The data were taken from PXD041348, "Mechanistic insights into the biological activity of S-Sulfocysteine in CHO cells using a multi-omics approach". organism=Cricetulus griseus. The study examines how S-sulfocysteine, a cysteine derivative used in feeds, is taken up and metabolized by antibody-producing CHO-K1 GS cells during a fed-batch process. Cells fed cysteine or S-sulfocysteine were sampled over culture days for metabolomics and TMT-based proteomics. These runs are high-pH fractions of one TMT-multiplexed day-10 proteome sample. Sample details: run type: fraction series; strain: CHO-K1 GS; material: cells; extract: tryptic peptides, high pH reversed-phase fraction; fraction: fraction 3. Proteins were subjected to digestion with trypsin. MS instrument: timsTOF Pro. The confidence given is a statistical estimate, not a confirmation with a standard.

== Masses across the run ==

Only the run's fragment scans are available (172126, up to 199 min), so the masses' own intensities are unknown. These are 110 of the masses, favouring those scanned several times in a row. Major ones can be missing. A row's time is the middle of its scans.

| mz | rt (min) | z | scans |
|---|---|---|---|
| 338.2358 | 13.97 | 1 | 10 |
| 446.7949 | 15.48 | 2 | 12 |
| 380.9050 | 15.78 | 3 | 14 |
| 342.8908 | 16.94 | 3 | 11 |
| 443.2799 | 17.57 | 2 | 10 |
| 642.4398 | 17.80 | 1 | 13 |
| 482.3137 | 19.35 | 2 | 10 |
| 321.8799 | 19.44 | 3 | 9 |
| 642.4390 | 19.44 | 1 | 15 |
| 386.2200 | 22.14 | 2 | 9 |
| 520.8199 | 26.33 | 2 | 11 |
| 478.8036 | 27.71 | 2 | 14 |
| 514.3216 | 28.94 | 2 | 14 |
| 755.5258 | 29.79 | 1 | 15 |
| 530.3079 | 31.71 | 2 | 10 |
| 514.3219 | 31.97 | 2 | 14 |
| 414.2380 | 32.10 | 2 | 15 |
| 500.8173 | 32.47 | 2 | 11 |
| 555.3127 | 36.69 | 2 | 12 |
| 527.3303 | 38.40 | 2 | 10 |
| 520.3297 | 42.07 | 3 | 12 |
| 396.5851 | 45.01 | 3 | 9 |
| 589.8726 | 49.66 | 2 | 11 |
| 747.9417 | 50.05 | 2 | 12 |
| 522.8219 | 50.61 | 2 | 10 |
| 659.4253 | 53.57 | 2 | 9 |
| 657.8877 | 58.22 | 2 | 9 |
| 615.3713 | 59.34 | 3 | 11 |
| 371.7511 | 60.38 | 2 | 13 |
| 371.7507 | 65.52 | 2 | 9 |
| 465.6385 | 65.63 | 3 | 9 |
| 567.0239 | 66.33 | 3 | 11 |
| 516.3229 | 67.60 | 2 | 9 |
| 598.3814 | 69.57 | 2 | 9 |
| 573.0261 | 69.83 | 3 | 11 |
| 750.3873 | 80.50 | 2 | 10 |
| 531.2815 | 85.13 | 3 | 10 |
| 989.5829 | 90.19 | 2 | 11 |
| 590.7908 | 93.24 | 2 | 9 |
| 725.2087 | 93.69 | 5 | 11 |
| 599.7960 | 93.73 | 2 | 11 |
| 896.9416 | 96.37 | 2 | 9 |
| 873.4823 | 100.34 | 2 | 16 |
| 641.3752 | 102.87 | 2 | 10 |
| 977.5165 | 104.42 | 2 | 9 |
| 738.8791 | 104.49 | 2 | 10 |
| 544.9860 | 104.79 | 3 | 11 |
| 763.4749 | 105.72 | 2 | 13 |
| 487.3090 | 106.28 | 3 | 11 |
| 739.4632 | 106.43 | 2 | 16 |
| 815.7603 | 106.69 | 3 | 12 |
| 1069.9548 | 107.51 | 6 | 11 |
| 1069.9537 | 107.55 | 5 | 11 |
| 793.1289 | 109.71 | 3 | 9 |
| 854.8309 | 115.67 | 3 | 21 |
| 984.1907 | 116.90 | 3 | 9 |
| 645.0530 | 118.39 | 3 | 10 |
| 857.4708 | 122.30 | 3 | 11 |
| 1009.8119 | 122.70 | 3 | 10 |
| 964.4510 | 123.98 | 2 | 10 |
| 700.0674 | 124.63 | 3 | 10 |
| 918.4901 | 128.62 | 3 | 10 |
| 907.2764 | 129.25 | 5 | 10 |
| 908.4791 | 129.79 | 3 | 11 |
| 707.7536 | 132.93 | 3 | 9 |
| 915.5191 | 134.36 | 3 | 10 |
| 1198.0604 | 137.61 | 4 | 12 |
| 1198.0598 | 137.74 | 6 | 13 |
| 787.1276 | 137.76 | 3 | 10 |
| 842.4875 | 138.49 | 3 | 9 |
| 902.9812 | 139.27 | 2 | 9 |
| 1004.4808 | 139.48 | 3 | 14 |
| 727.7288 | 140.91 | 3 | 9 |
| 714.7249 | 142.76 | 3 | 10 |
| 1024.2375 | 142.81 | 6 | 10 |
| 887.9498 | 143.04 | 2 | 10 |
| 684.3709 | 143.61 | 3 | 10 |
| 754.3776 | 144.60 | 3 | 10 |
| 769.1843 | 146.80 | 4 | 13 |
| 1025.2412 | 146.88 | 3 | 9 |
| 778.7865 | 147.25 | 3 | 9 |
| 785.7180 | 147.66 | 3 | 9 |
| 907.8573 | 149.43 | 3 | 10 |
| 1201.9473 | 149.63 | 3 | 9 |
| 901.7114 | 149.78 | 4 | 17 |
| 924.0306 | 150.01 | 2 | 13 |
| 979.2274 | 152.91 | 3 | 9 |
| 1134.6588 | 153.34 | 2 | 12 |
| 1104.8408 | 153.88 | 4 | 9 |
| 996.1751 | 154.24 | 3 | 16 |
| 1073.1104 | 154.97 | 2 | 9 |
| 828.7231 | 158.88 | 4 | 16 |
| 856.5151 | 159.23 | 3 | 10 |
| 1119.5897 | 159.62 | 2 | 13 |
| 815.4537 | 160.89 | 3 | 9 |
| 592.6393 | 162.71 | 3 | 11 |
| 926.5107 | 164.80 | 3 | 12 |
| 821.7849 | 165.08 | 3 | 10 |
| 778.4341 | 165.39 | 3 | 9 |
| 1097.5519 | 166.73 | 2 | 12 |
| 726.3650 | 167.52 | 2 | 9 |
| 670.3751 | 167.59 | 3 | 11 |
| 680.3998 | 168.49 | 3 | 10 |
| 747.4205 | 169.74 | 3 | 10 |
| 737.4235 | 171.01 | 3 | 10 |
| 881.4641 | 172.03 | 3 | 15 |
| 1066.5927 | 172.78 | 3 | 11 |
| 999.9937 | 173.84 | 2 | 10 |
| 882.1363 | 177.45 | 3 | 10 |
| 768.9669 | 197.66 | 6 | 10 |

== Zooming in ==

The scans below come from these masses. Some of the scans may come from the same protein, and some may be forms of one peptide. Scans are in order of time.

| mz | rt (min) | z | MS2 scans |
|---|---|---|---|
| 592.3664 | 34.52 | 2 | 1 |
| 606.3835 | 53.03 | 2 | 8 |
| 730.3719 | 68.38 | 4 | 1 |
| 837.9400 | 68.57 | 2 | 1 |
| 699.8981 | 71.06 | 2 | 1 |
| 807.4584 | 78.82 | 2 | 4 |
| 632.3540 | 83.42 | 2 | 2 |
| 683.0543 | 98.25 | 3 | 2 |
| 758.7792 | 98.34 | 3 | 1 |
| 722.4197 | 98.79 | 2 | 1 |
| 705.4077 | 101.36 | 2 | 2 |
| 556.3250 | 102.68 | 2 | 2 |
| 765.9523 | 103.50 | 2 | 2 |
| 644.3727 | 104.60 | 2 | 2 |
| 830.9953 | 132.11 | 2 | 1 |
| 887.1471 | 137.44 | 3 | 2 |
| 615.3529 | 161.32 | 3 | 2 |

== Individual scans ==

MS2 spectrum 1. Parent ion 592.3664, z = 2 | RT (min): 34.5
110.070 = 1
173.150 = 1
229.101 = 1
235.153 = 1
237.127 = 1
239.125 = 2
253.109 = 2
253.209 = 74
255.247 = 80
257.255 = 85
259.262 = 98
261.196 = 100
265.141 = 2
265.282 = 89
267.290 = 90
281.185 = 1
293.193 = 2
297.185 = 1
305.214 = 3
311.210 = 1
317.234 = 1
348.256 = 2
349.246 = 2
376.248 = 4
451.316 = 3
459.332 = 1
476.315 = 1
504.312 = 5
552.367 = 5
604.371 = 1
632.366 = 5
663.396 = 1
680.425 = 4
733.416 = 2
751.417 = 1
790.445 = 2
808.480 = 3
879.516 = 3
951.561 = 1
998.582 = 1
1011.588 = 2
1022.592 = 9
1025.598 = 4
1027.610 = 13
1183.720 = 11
Potential peptides: unidentified

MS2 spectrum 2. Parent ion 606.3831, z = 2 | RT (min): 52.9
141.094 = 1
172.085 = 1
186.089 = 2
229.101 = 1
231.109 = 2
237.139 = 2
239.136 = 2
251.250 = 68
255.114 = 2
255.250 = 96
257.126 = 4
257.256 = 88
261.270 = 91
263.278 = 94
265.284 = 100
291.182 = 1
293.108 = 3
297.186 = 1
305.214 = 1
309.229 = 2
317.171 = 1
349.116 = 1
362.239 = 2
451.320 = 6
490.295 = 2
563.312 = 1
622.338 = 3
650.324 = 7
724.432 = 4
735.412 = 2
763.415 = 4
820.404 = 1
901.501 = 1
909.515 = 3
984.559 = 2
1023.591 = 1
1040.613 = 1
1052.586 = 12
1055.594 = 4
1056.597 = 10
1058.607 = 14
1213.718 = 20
Potential peptides: no peptide assigned

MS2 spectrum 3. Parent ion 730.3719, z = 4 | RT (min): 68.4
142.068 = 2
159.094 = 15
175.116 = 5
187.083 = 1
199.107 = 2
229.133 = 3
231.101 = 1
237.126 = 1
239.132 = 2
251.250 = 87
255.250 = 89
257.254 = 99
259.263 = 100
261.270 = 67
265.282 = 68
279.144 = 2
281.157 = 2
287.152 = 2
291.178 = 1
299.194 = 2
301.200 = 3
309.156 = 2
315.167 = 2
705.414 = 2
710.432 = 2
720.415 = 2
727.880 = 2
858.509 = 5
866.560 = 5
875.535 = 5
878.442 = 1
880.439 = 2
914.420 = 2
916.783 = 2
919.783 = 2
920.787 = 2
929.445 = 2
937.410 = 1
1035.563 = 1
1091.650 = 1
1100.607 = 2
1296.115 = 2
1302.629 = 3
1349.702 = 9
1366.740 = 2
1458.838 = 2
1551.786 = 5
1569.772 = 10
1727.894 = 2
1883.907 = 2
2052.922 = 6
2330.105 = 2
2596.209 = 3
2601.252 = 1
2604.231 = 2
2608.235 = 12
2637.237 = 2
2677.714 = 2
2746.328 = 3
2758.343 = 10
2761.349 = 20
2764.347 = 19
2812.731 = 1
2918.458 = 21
Potential peptides:
#1 (tmtpro)-EK(tmtpro)PEC(cam)DSDWQC(cam)PGNK(tmtpro)R | fairly high
From: Antileukoproteinase (Slpi, A0A9J7G7R6)
Assignments: 175.12 (y1) | 875.54 (y5) | 1035.56 (y6) | 1349.70 (y8) | 1551.79 (y10) | 2052.92 (y14) | 866.56 (b2) | 727.88 (b7 2+) | 1569.77 (b8) | 878.44 (b9 2+) | 1883.91 (b10) | 858.51 (y5-NH3) | 2918.46 (parent) | 159.09 (immonium W)

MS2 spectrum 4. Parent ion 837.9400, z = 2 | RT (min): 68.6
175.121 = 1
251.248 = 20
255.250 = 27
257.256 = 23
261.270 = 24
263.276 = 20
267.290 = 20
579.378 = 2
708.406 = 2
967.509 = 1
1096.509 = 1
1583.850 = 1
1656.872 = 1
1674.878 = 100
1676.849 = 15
Potential peptides:
#1 (tmtpro)-GVC(cam)SC(cam)VEAGK(tmtpro) | low
From: DNA (cytosine-5)-methyltransferase 1 (H671_4g12469, A0A061I9I5), if the peptide is right
Assignments: 579.38 (y3) | 967.51 (y6) | 1096.51 (b7) | 1674.88 (parent)

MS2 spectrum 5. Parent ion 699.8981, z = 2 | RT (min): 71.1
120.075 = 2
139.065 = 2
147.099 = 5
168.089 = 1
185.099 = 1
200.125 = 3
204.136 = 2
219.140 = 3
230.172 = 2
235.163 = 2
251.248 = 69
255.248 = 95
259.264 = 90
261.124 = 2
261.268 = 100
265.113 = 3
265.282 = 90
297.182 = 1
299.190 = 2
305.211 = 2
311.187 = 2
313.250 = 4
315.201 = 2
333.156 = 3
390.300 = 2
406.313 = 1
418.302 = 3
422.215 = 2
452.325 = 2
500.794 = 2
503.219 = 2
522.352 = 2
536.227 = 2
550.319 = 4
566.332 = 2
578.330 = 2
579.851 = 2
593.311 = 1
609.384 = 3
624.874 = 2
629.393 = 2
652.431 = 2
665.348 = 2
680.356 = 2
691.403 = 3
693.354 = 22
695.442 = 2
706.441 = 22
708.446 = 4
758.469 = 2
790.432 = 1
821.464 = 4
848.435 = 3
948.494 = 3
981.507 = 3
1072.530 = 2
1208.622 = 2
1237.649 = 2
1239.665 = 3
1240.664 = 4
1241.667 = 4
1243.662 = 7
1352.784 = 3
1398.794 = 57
Potential peptides:
#1 (tmtpro)-LC(cam)DPSAK(tmtpro) | fairly high
From: DNA (cytosine-5)-methyltransferase 1 (H671_4g12469, A0A061I9I5)
Assignments: 522.35 (y2) | 609.38 (y3) | 706.44 (y4) | 821.46 (y5) | 981.51 (y6) | 418.30 (b1) | 578.33 (b2) | 693.35 (b3) | 948.49 (b6) | 390.30 (a1) | 665.35 (a3) | 1398.79 (parent)

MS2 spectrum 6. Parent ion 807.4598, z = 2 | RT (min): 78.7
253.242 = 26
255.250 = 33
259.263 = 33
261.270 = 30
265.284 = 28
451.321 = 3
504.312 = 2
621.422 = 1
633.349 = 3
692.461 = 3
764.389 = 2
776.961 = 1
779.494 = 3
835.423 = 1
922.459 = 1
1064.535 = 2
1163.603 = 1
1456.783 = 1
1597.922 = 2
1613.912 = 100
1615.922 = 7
Potential peptides:
#1 (tmtpro)-AQEMASAAVK(tmtpro) | fairly high
From: DNA (cytosine-5)-methyltransferase 1 (H671_4g12469, A0A061I9I5)
Assignments: 451.32 (y1) | 621.42 (y3) | 692.46 (y4) | 779.49 (y5) | 504.31 (b2) | 633.35 (b3) | 764.39 (b4) | 835.42 (b5) | 922.46 (b6) | 1064.54 (b8) | 1163.60 (b9) | 1613.91 (parent)

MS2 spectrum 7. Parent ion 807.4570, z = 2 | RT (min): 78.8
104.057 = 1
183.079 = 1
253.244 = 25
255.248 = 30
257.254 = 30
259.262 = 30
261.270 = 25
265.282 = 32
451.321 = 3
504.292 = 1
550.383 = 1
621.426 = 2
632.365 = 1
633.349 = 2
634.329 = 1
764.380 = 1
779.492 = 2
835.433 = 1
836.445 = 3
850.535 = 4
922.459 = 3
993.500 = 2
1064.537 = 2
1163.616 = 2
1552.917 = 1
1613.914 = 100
Same precursor as scan 6 and at about the same time. Shared peaks include scan 6's b4, b5, b6, b8, b9, y1, y3 and y5.
Potential peptides:
#1 (tmtpro)-AQEMASAAVK(tmtpro) | fairly high
From: DNA (cytosine-5)-methyltransferase 1 (H671_4g12469, A0A061I9I5)
Assignments: 451.32 (y1) | 550.38 (y2) | 621.43 (y3) | 779.49 (y5) | 850.54 (y6) | 633.35 (b3) | 764.38 (b4) | 835.43 (b5) | 922.46 (b6) | 993.50 (b7) | 1064.54 (b8) | 1163.62 (b9) | 1613.91 (parent)

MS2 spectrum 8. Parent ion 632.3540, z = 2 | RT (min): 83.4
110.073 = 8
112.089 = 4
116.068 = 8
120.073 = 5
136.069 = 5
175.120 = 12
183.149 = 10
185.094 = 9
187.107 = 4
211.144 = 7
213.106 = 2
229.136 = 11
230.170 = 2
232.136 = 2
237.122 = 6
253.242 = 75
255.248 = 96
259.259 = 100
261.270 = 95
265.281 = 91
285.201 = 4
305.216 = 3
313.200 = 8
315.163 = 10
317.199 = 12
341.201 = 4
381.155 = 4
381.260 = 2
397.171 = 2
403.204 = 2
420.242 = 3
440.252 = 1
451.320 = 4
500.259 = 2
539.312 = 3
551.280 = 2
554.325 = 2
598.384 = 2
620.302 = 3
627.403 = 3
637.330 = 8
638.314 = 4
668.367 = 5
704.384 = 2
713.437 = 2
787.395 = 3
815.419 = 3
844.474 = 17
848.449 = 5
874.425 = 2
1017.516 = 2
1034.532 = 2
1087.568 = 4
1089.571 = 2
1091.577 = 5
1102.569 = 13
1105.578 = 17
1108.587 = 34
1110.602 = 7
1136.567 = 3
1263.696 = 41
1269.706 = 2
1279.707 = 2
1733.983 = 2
Potential peptides:
#1 (tmtpro)-DMSPLVAAR | fairly high
From: DNA (cytosine-5)-methyltransferase 1 (H671_4g12469, A0A061I9I5)
Assignments: 175.12 (y1) | 317.20 (y3) | 713.44 (y7) | 844.47 (y8) | 420.24 (b1) | 551.28 (b2) | 638.31 (b3) | 848.45 (b5) | 620.30 (b3-H2O) | 305.22 (intact tag)

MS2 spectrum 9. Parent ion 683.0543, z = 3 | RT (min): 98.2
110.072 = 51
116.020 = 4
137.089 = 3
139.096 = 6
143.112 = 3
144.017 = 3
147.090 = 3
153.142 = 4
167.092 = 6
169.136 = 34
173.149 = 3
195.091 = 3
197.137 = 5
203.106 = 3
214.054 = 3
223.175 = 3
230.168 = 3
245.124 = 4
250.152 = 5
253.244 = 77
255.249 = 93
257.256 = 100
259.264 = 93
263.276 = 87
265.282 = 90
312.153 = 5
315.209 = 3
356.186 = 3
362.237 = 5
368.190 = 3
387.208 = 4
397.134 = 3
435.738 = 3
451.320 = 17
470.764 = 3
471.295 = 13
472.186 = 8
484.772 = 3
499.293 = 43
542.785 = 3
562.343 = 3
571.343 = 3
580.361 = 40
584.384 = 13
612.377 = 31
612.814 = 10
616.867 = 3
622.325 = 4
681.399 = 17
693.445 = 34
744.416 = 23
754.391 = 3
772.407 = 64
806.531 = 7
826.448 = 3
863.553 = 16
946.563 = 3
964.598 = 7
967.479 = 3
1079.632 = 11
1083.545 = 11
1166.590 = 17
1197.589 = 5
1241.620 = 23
Potential peptides:
#1 (tmtpro)-GHLC(cam)PVDTGLIEK(tmtpro) | high
From: DNA (cytosine-5)-methyltransferase 1 (H671_4g12469, A0A061I9I5)
Assignments: 451.32 (y1) | 580.36 (y2) | 693.45 (y3) | 806.53 (y4) | 863.55 (y5) | 964.60 (y6) | 1079.63 (y7) | 362.24 (b1) | 499.29 (b2) | 250.15 (b2 2+) | 612.38 (b3) | 772.41 (b4) | 484.77 (b6 2+) | 1083.55 (b7) | 1241.62 (b9) | 562.34 (y2-H2O) | 754.39 (b4-H2O) | 1166.59 (b8-H2O) | 471.30 (a2) | 584.38 (a3) | 744.42 (a4) | 312.15 (int. PVD) | 472.19 (int. C(cam)PVD) | 110.07 (immonium H)

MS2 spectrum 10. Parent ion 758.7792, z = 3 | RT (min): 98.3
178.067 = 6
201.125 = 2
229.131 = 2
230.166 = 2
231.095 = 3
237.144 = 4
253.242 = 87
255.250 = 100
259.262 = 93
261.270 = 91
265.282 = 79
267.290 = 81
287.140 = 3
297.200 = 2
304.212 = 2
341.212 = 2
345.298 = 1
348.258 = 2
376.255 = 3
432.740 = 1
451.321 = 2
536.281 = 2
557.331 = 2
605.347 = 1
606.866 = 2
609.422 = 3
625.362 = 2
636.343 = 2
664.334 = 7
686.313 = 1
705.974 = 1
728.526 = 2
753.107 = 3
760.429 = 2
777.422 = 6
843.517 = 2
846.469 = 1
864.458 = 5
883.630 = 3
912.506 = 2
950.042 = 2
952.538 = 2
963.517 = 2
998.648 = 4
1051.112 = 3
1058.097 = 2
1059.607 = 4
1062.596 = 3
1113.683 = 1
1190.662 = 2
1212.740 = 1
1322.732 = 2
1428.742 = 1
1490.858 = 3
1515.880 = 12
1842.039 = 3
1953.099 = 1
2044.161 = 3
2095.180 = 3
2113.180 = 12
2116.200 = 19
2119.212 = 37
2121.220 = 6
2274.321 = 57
Potential peptides:
#1 (tmtpro)-AC(cam)QLSVVVDDK(tmtpro)K(tmtpro) | fairly high
From: DNA (cytosine-5)-methyltransferase 1 (H671_4g12469, A0A061I9I5)
Assignments: 451.32 (y1) | 883.63 (y2) | 998.65 (y3) | 1113.68 (y4) | 557.33 (y4 2+) | 1212.74 (y5) | 606.87 (y5 2+) | 950.04 (y11 2+) | 376.26 (b1) | 536.28 (b2) | 664.33 (b3) | 777.42 (b4) | 864.46 (b5) | 963.52 (b6) | 1062.60 (b7) | 912.51 (b11 2+) | 348.26 (a1) | 636.34 (a3) | 753.11 (parent-NH3 3+) | 2274.32 (parent)

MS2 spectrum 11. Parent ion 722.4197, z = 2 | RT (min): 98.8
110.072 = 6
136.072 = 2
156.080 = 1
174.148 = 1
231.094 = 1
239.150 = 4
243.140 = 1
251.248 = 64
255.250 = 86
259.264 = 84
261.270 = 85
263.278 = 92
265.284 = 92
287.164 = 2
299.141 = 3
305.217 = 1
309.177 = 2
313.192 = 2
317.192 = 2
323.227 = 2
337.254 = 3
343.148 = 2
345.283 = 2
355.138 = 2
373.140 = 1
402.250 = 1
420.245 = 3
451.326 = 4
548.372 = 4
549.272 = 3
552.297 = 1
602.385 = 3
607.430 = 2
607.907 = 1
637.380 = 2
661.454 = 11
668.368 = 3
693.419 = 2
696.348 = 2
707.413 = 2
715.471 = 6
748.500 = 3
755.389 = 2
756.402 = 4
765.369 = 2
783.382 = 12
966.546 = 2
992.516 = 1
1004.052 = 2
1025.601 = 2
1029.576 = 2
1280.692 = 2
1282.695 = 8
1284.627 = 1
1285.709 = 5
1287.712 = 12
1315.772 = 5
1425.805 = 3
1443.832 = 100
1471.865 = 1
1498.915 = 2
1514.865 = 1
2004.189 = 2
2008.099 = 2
Potential peptides: no peptide assigned

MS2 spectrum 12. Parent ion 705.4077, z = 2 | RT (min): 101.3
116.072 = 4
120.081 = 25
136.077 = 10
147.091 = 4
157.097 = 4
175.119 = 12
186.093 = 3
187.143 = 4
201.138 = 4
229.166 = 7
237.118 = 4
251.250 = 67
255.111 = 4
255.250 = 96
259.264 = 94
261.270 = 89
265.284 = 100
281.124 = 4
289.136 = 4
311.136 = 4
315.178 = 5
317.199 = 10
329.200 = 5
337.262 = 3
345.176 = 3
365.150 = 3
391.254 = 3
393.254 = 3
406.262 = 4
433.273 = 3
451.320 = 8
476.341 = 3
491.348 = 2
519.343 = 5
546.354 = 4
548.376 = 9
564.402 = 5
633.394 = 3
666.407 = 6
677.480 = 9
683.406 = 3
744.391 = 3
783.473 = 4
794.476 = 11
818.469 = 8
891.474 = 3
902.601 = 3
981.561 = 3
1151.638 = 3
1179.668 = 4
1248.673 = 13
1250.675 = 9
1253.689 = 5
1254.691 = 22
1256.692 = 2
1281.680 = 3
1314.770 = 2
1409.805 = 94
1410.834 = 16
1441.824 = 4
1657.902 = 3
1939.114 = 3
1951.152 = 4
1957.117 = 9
Potential peptides:
#1 (tmtpro)-TLFQIQAER | fairly high
From: UDP-N-acetylhexosamine pyrophosphorylase (Uap1, A0A9J7G2E2)
Assignments: 175.12 (y1) | 744.39 (y6) | 891.47 (y7) | 406.26 (b1) | 519.34 (b2) | 666.41 (b3) | 794.48 (b4) | 491.35 (a2) | 1409.81 (parent) | 120.08 (immonium F)

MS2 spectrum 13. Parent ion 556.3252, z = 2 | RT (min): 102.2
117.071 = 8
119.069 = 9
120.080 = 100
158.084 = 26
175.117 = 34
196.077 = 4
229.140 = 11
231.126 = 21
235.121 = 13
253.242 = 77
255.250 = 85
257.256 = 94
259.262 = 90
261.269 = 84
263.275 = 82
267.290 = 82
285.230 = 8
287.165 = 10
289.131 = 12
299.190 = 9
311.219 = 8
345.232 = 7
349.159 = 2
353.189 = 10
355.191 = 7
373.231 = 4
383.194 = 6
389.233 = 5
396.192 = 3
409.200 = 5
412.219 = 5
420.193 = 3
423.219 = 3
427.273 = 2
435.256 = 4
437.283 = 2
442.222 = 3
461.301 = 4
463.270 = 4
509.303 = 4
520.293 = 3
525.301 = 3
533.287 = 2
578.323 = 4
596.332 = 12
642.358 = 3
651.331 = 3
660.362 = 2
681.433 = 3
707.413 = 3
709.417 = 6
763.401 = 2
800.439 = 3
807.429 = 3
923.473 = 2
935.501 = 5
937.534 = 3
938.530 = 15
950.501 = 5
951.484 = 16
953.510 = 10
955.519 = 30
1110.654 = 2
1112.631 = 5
Potential peptides:
#1 (tmtpro)-FGSILDR | low
From: DNA (cytosine-5)-methyltransferase 1 (H671_4g12469, A0A061I9I5), if the peptide is right
Assignments: 175.12 (y1) | 660.36 (y6) | 509.30 (b2) | 596.33 (b3) | 709.42 (b4) | 937.53 (b6) | 642.36 (y6-H2O) | 578.32 (b3-H2O) | 120.08 (immonium F)

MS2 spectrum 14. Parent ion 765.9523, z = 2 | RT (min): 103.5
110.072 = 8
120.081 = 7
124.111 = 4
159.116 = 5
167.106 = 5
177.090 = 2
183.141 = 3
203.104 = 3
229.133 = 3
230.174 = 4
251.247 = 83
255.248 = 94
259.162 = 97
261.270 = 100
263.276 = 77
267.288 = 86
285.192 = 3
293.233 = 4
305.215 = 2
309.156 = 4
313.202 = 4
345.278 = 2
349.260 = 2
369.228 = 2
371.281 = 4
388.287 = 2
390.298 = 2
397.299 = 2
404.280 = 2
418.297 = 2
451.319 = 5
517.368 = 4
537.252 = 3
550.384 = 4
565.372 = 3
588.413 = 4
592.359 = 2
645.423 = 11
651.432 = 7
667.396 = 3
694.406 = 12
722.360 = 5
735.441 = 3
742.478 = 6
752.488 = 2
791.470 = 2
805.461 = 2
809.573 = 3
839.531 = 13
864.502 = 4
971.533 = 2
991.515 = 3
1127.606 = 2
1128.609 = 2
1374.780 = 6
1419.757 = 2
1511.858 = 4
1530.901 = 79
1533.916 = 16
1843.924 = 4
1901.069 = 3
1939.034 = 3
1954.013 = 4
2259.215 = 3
Potential peptides:
#1 (tmtpro)-VIAFESEK(tmtpro) | fairly high
From: rRNA adenine N(6)-methyltransferase (Tfb2m, A0A8C2LEF8)
Assignments: 451.32 (y1) | 667.40 (y3) | 1127.61 (y7) | 404.28 (b1) | 517.37 (b2) | 588.41 (b3) | 864.50 (b5) | 1530.90 (parent) | 120.08 (immonium F) | 305.22 (intact tag) | 1128.61 (y7 13C)

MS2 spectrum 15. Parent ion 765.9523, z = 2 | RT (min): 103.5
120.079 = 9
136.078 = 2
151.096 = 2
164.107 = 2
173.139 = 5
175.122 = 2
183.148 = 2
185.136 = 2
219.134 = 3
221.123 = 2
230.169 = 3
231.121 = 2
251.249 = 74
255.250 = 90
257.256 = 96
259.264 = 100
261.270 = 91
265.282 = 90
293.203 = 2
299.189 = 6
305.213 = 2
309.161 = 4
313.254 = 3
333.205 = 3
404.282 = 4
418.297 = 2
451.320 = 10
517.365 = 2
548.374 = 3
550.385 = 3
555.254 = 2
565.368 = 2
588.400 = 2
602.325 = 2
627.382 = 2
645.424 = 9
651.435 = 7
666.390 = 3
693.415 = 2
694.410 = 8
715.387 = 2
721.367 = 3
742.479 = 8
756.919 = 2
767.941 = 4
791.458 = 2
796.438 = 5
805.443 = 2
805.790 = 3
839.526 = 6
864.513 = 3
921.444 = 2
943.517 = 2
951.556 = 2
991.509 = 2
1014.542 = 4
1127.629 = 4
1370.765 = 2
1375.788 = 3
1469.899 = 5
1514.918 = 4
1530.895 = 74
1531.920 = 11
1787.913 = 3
Same precursor as scan 14 and at about the same time. Shared peaks include scan 14's b1, b2, b3, b5, y1 and y7.
Potential peptides:
#1 (tmtpro)-VIAFESEK(tmtpro) | fairly high
From: rRNA adenine N(6)-methyltransferase (Tfb2m, A0A8C2LEF8)
Assignments: 451.32 (y1) | 796.44 (y4) | 943.52 (y5) | 1014.54 (y6) | 1127.63 (y7) | 404.28 (b1) | 517.37 (b2) | 588.40 (b3) | 864.51 (b5) | 951.56 (b6) | 1530.90 (parent) | 120.08 (immonium F) | 305.21 (intact tag)

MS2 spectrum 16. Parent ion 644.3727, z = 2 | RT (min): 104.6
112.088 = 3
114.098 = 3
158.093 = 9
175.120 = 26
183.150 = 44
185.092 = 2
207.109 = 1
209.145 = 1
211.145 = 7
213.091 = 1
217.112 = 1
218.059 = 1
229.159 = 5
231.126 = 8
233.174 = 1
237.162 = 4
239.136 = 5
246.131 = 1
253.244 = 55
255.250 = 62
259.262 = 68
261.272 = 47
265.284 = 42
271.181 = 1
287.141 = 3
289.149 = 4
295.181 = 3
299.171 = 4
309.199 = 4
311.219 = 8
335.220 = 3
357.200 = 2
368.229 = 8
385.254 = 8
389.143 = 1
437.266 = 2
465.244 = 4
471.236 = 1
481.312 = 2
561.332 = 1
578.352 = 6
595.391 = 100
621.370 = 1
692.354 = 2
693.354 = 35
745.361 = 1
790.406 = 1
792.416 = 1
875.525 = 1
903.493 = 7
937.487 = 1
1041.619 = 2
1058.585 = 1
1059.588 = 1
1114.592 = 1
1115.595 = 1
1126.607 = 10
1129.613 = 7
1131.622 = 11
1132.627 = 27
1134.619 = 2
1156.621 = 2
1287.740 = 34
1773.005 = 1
Potential peptides:
#1 (tmtpro)-C(cam)IDPLPIR | fairly high
From: Antileukoproteinase (Slpi, A0A9J7G7R6)
Assignments: 175.12 (y1) | 385.25 (y3) | 595.39 (y5) | 465.24 (b1) | 693.35 (b3) | 790.41 (b4) | 903.49 (b5) | 158.09 (y1-NH3) | 368.23 (y3-NH3) | 481.31 (y4-NH3) | 1287.74 (parent) | 112.09 (immonium R-NH3)

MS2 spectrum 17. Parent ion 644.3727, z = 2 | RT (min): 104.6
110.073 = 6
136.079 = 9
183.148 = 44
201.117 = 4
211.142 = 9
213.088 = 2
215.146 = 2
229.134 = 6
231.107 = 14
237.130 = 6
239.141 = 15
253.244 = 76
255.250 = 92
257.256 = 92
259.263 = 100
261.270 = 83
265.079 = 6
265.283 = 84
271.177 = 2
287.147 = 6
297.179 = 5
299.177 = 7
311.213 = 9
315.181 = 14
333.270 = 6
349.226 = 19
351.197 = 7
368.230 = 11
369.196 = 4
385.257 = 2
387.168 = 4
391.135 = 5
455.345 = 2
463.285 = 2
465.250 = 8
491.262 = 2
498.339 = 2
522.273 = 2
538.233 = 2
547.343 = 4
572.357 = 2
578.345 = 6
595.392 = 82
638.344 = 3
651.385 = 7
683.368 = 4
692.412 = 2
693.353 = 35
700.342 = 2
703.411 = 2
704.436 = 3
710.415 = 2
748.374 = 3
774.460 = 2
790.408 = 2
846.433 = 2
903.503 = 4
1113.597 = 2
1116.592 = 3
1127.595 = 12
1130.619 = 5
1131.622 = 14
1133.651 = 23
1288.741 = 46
The same precursor as scan 16 and at about the same time. Recurring here: that scan's b1, b3, b4, b5, y3 and y5.
Potential peptides:
#1 (tmtpro)-C(cam)IDPLPIR | fairly high
From: Antileukoproteinase (Slpi, A0A9J7G7R6)
Assignments: 385.26 (y3) | 498.34 (y4) | 595.39 (y5) | 710.42 (y6) | 465.25 (b1) | 693.35 (b3) | 790.41 (b4) | 903.50 (b5) | 271.18 (y2-NH3) | 368.23 (y3-NH3) | 692.41 (y6-H2O)

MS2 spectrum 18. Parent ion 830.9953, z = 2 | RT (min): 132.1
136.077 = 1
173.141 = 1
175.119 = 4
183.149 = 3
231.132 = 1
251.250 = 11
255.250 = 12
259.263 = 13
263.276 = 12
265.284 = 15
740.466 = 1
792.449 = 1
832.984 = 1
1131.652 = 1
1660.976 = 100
Potential peptides:
#1 (tmtpro)-SLSTVEPIEILR | fairly high
From: rRNA adenine N(6)-methyltransferase (Tfb2m, A0A8C2LEF8)
Assignments: 175.12 (y1) | 740.47 (y6) | 1131.65 (b8) | 1660.98 (parent)

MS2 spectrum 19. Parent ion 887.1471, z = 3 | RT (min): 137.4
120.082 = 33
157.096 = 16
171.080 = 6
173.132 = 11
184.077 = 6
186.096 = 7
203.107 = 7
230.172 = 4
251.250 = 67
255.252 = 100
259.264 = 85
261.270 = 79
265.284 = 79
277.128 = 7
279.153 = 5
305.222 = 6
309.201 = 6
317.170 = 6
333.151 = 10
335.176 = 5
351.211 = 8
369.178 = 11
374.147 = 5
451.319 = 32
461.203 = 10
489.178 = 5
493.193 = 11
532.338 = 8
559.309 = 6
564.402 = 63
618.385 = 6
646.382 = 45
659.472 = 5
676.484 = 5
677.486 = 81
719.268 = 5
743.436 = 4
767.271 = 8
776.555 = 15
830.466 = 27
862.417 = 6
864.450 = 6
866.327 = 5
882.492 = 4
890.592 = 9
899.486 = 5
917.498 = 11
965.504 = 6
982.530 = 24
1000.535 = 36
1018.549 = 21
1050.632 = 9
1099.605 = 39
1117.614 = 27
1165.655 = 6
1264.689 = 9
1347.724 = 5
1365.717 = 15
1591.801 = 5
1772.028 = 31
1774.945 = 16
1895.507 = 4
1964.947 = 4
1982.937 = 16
Potential peptides:
#1 (tmtpro)-LNNPSSTVFTEDC(cam)NVLLK(tmtpro) | high
From: DNA (cytosine-5)-methyltransferase 1 (H671_4g12469, A0A061I9I5)
Assignments: 451.32 (y1) | 564.40 (y2) | 677.49 (y3) | 776.56 (y4) | 890.59 (y5) | 1050.63 (y6) | 1165.66 (y7) | 532.34 (b2) | 646.38 (b3) | 743.44 (b4) | 830.47 (b5) | 917.50 (b6) | 1018.55 (b7) | 1117.61 (b8) | 1264.69 (b9) | 1365.72 (b10) | 1982.94 (b15) | 659.47 (y3-H2O) | 899.49 (b6-H2O) | 1000.54 (b7-H2O) | 1099.61 (b8-H2O) | 1347.72 (b10-H2O) | 1591.80 (b12-H2O) | 618.39 (a3) | 374.15 (int. C(cam)NV) | 489.18 (int. DC(cam)NV) | 493.19 (int. FTED) | 120.08 (immonium F)

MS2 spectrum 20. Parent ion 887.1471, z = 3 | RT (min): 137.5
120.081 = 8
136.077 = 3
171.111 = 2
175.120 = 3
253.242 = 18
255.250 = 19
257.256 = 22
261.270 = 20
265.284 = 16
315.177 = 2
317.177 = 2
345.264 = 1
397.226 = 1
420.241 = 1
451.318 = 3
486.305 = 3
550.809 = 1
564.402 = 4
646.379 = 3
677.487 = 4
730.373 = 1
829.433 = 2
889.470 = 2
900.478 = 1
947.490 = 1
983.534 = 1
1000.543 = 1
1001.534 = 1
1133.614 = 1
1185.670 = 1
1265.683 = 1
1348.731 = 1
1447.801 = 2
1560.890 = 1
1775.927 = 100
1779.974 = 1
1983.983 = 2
The same precursor as scan 19 and at about the same time. The peaks in common include that scan's b3, y1, y2 and y3.
Potential peptides:
#1 (tmtpro)-LNNPSSTVFTEDC(cam)NVLLK(tmtpro) | low
From: DNA (cytosine-5)-methyltransferase 1 (H671_4g12469, A0A061I9I5), if the peptide is right
Assignments: 451.32 (y1) | 564.40 (y2) | 677.49 (y3) | 646.38 (b3) | 900.48 (b6-NH3) | 1000.54 (b7-H2O) | 1001.53 (b7-NH3) | 1348.73 (b10-NH3) | 120.08 (immonium F)

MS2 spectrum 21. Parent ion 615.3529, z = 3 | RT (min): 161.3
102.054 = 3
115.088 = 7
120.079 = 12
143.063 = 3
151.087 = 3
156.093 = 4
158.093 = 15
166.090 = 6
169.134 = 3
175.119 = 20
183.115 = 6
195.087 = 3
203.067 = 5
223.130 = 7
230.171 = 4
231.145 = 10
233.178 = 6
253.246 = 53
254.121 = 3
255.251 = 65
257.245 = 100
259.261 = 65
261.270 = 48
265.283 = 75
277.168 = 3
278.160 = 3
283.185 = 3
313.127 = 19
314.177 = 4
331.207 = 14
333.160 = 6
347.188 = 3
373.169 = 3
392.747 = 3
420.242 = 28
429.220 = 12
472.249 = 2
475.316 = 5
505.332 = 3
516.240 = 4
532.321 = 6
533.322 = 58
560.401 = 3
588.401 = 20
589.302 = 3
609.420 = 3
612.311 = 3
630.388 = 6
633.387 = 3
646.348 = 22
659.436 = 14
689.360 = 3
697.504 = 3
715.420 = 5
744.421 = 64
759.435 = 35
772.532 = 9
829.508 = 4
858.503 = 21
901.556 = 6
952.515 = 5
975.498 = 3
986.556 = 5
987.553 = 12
Potential peptides:
#1 (tmtpro)-DLPNIEVLLSDGVR | high
From: DNA (cytosine-5)-methyltransferase 1 (H671_4g12469, A0A061I9I5)
Assignments: 175.12 (y1) | 331.21 (y3) | 646.35 (y6) | 759.44 (y7) | 858.50 (y8) | 987.55 (y9) | 420.24 (b1) | 533.32 (b2) | 630.39 (b3) | 744.42 (b4) | 986.56 (b6) | 158.09 (y1-NH3) | 314.18 (y3-NH3) | 516.24 (y5-NH3) | 505.33 (a2) | 373.17 (int. LSDG) | 102.05 (immonium E)

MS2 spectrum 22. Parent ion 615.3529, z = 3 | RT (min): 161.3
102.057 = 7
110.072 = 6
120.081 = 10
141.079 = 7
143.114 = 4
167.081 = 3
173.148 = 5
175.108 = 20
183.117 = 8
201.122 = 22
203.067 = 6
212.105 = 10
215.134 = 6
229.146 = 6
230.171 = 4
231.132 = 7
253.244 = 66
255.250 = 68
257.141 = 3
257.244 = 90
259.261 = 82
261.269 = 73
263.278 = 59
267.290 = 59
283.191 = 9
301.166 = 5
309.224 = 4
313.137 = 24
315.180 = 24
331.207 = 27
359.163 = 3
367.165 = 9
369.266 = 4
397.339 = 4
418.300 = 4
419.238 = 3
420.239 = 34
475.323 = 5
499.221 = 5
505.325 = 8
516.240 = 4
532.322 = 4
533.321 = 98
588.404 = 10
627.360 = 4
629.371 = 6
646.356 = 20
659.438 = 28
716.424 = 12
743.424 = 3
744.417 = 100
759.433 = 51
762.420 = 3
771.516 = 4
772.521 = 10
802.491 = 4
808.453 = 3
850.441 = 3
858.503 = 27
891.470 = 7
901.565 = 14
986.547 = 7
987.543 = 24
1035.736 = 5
The same precursor as scan 21 and at about the same time. Recurring here: scan 21's b2, b4, b6, y3, y6, y7, y8 and y9.
Potential peptides:
#1 (tmtpro)-DLPNIEVLLSDGVR | high
From: DNA (cytosine-5)-methyltransferase 1 (H671_4g12469, A0A061I9I5)
Assignments: 331.21 (y3) | 646.36 (y6) | 759.43 (y7) | 858.50 (y8) | 987.54 (y9) | 420.24 (b1) | 533.32 (b2) | 744.42 (b4) | 986.55 (b6) | 516.24 (y5-NH3) | 505.33 (a2) | 716.42 (a4)

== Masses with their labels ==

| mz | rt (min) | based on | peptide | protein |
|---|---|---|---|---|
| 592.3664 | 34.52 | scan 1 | unknown | - |
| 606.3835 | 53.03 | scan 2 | unknown | - |
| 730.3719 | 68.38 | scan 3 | (tmtpro)-EK(tmtpro)PEC(cam)DSDWQC(cam)PGNK(tmtpro)R | Slpi |
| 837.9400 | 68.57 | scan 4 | (tmtpro)-GVC(cam)SC(cam)VEAGK(tmtpro) (uncertain) | DNA (cytosine-5)-methyltransferase 1 (A0A061I9I5), if the peptide is right |
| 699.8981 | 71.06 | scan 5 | (tmtpro)-LC(cam)DPSAK(tmtpro) | DNA (cytosine-5)-methyltransferase 1 (A0A061I9I5) |
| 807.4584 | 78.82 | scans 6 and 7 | (tmtpro)-AQEMASAAVK(tmtpro) | DNA (cytosine-5)-methyltransferase 1 (A0A061I9I5) |
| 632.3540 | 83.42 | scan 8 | (tmtpro)-DMSPLVAAR | DNA (cytosine-5)-methyltransferase 1 (A0A061I9I5) |
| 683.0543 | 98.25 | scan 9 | (tmtpro)-GHLC(cam)PVDTGLIEK(tmtpro) | DNA (cytosine-5)-methyltransferase 1 (A0A061I9I5) |
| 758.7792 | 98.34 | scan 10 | (tmtpro)-AC(cam)QLSVVVDDK(tmtpro)K(tmtpro) | DNA (cytosine-5)-methyltransferase 1 (A0A061I9I5) |
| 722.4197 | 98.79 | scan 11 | unknown | - |
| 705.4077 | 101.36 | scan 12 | (tmtpro)-TLFQIQAER | Uap1 |
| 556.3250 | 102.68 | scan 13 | (tmtpro)-FGSILDR (uncertain) | DNA (cytosine-5)-methyltransferase 1 (A0A061I9I5), if the peptide is right |
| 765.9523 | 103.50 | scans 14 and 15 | (tmtpro)-VIAFESEK(tmtpro) | Tfb2m |
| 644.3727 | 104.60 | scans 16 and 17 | (tmtpro)-C(cam)IDPLPIR | Slpi |
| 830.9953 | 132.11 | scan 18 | (tmtpro)-SLSTVEPIEILR | Tfb2m |
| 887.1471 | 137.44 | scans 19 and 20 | (tmtpro)-LNNPSSTVFTEDC(cam)NVLLK(tmtpro) | DNA (cytosine-5)-methyltransferase 1 (A0A061I9I5) |
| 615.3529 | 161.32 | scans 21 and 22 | (tmtpro)-DLPNIEVLLSDGVR | DNA (cytosine-5)-methyltransferase 1 (A0A061I9I5) |

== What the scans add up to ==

- Scans 3, 16 and 17: 2 peptides of Antileukoproteinase (Slpi, A0A9J7G7R6). These scans cover residues 61-76 and 86-93 of its 144 residues.
- Scans 5, 6, 7, 8, 9, 10, 19, 21 and 22: 7 peptides of DNA (cytosine-5)-methyltransferase 1 (H671_4g12469, A0A061I9I5). These scans cover residues 825-837, 1586-1603, 1745-1756, 1823-1831, 1845-1858, 1891-1897 and 2007-2016 of its 2024 residues. Scans 4, 13 and 20 may belong here too.
- Scans 14, 15 and 18: 2 peptides of rRNA adenine N(6)-methyltransferase (Tfb2m, A0A8C2LEF8). These scans cover residues 120-127 and 340-351 of its 397 residues.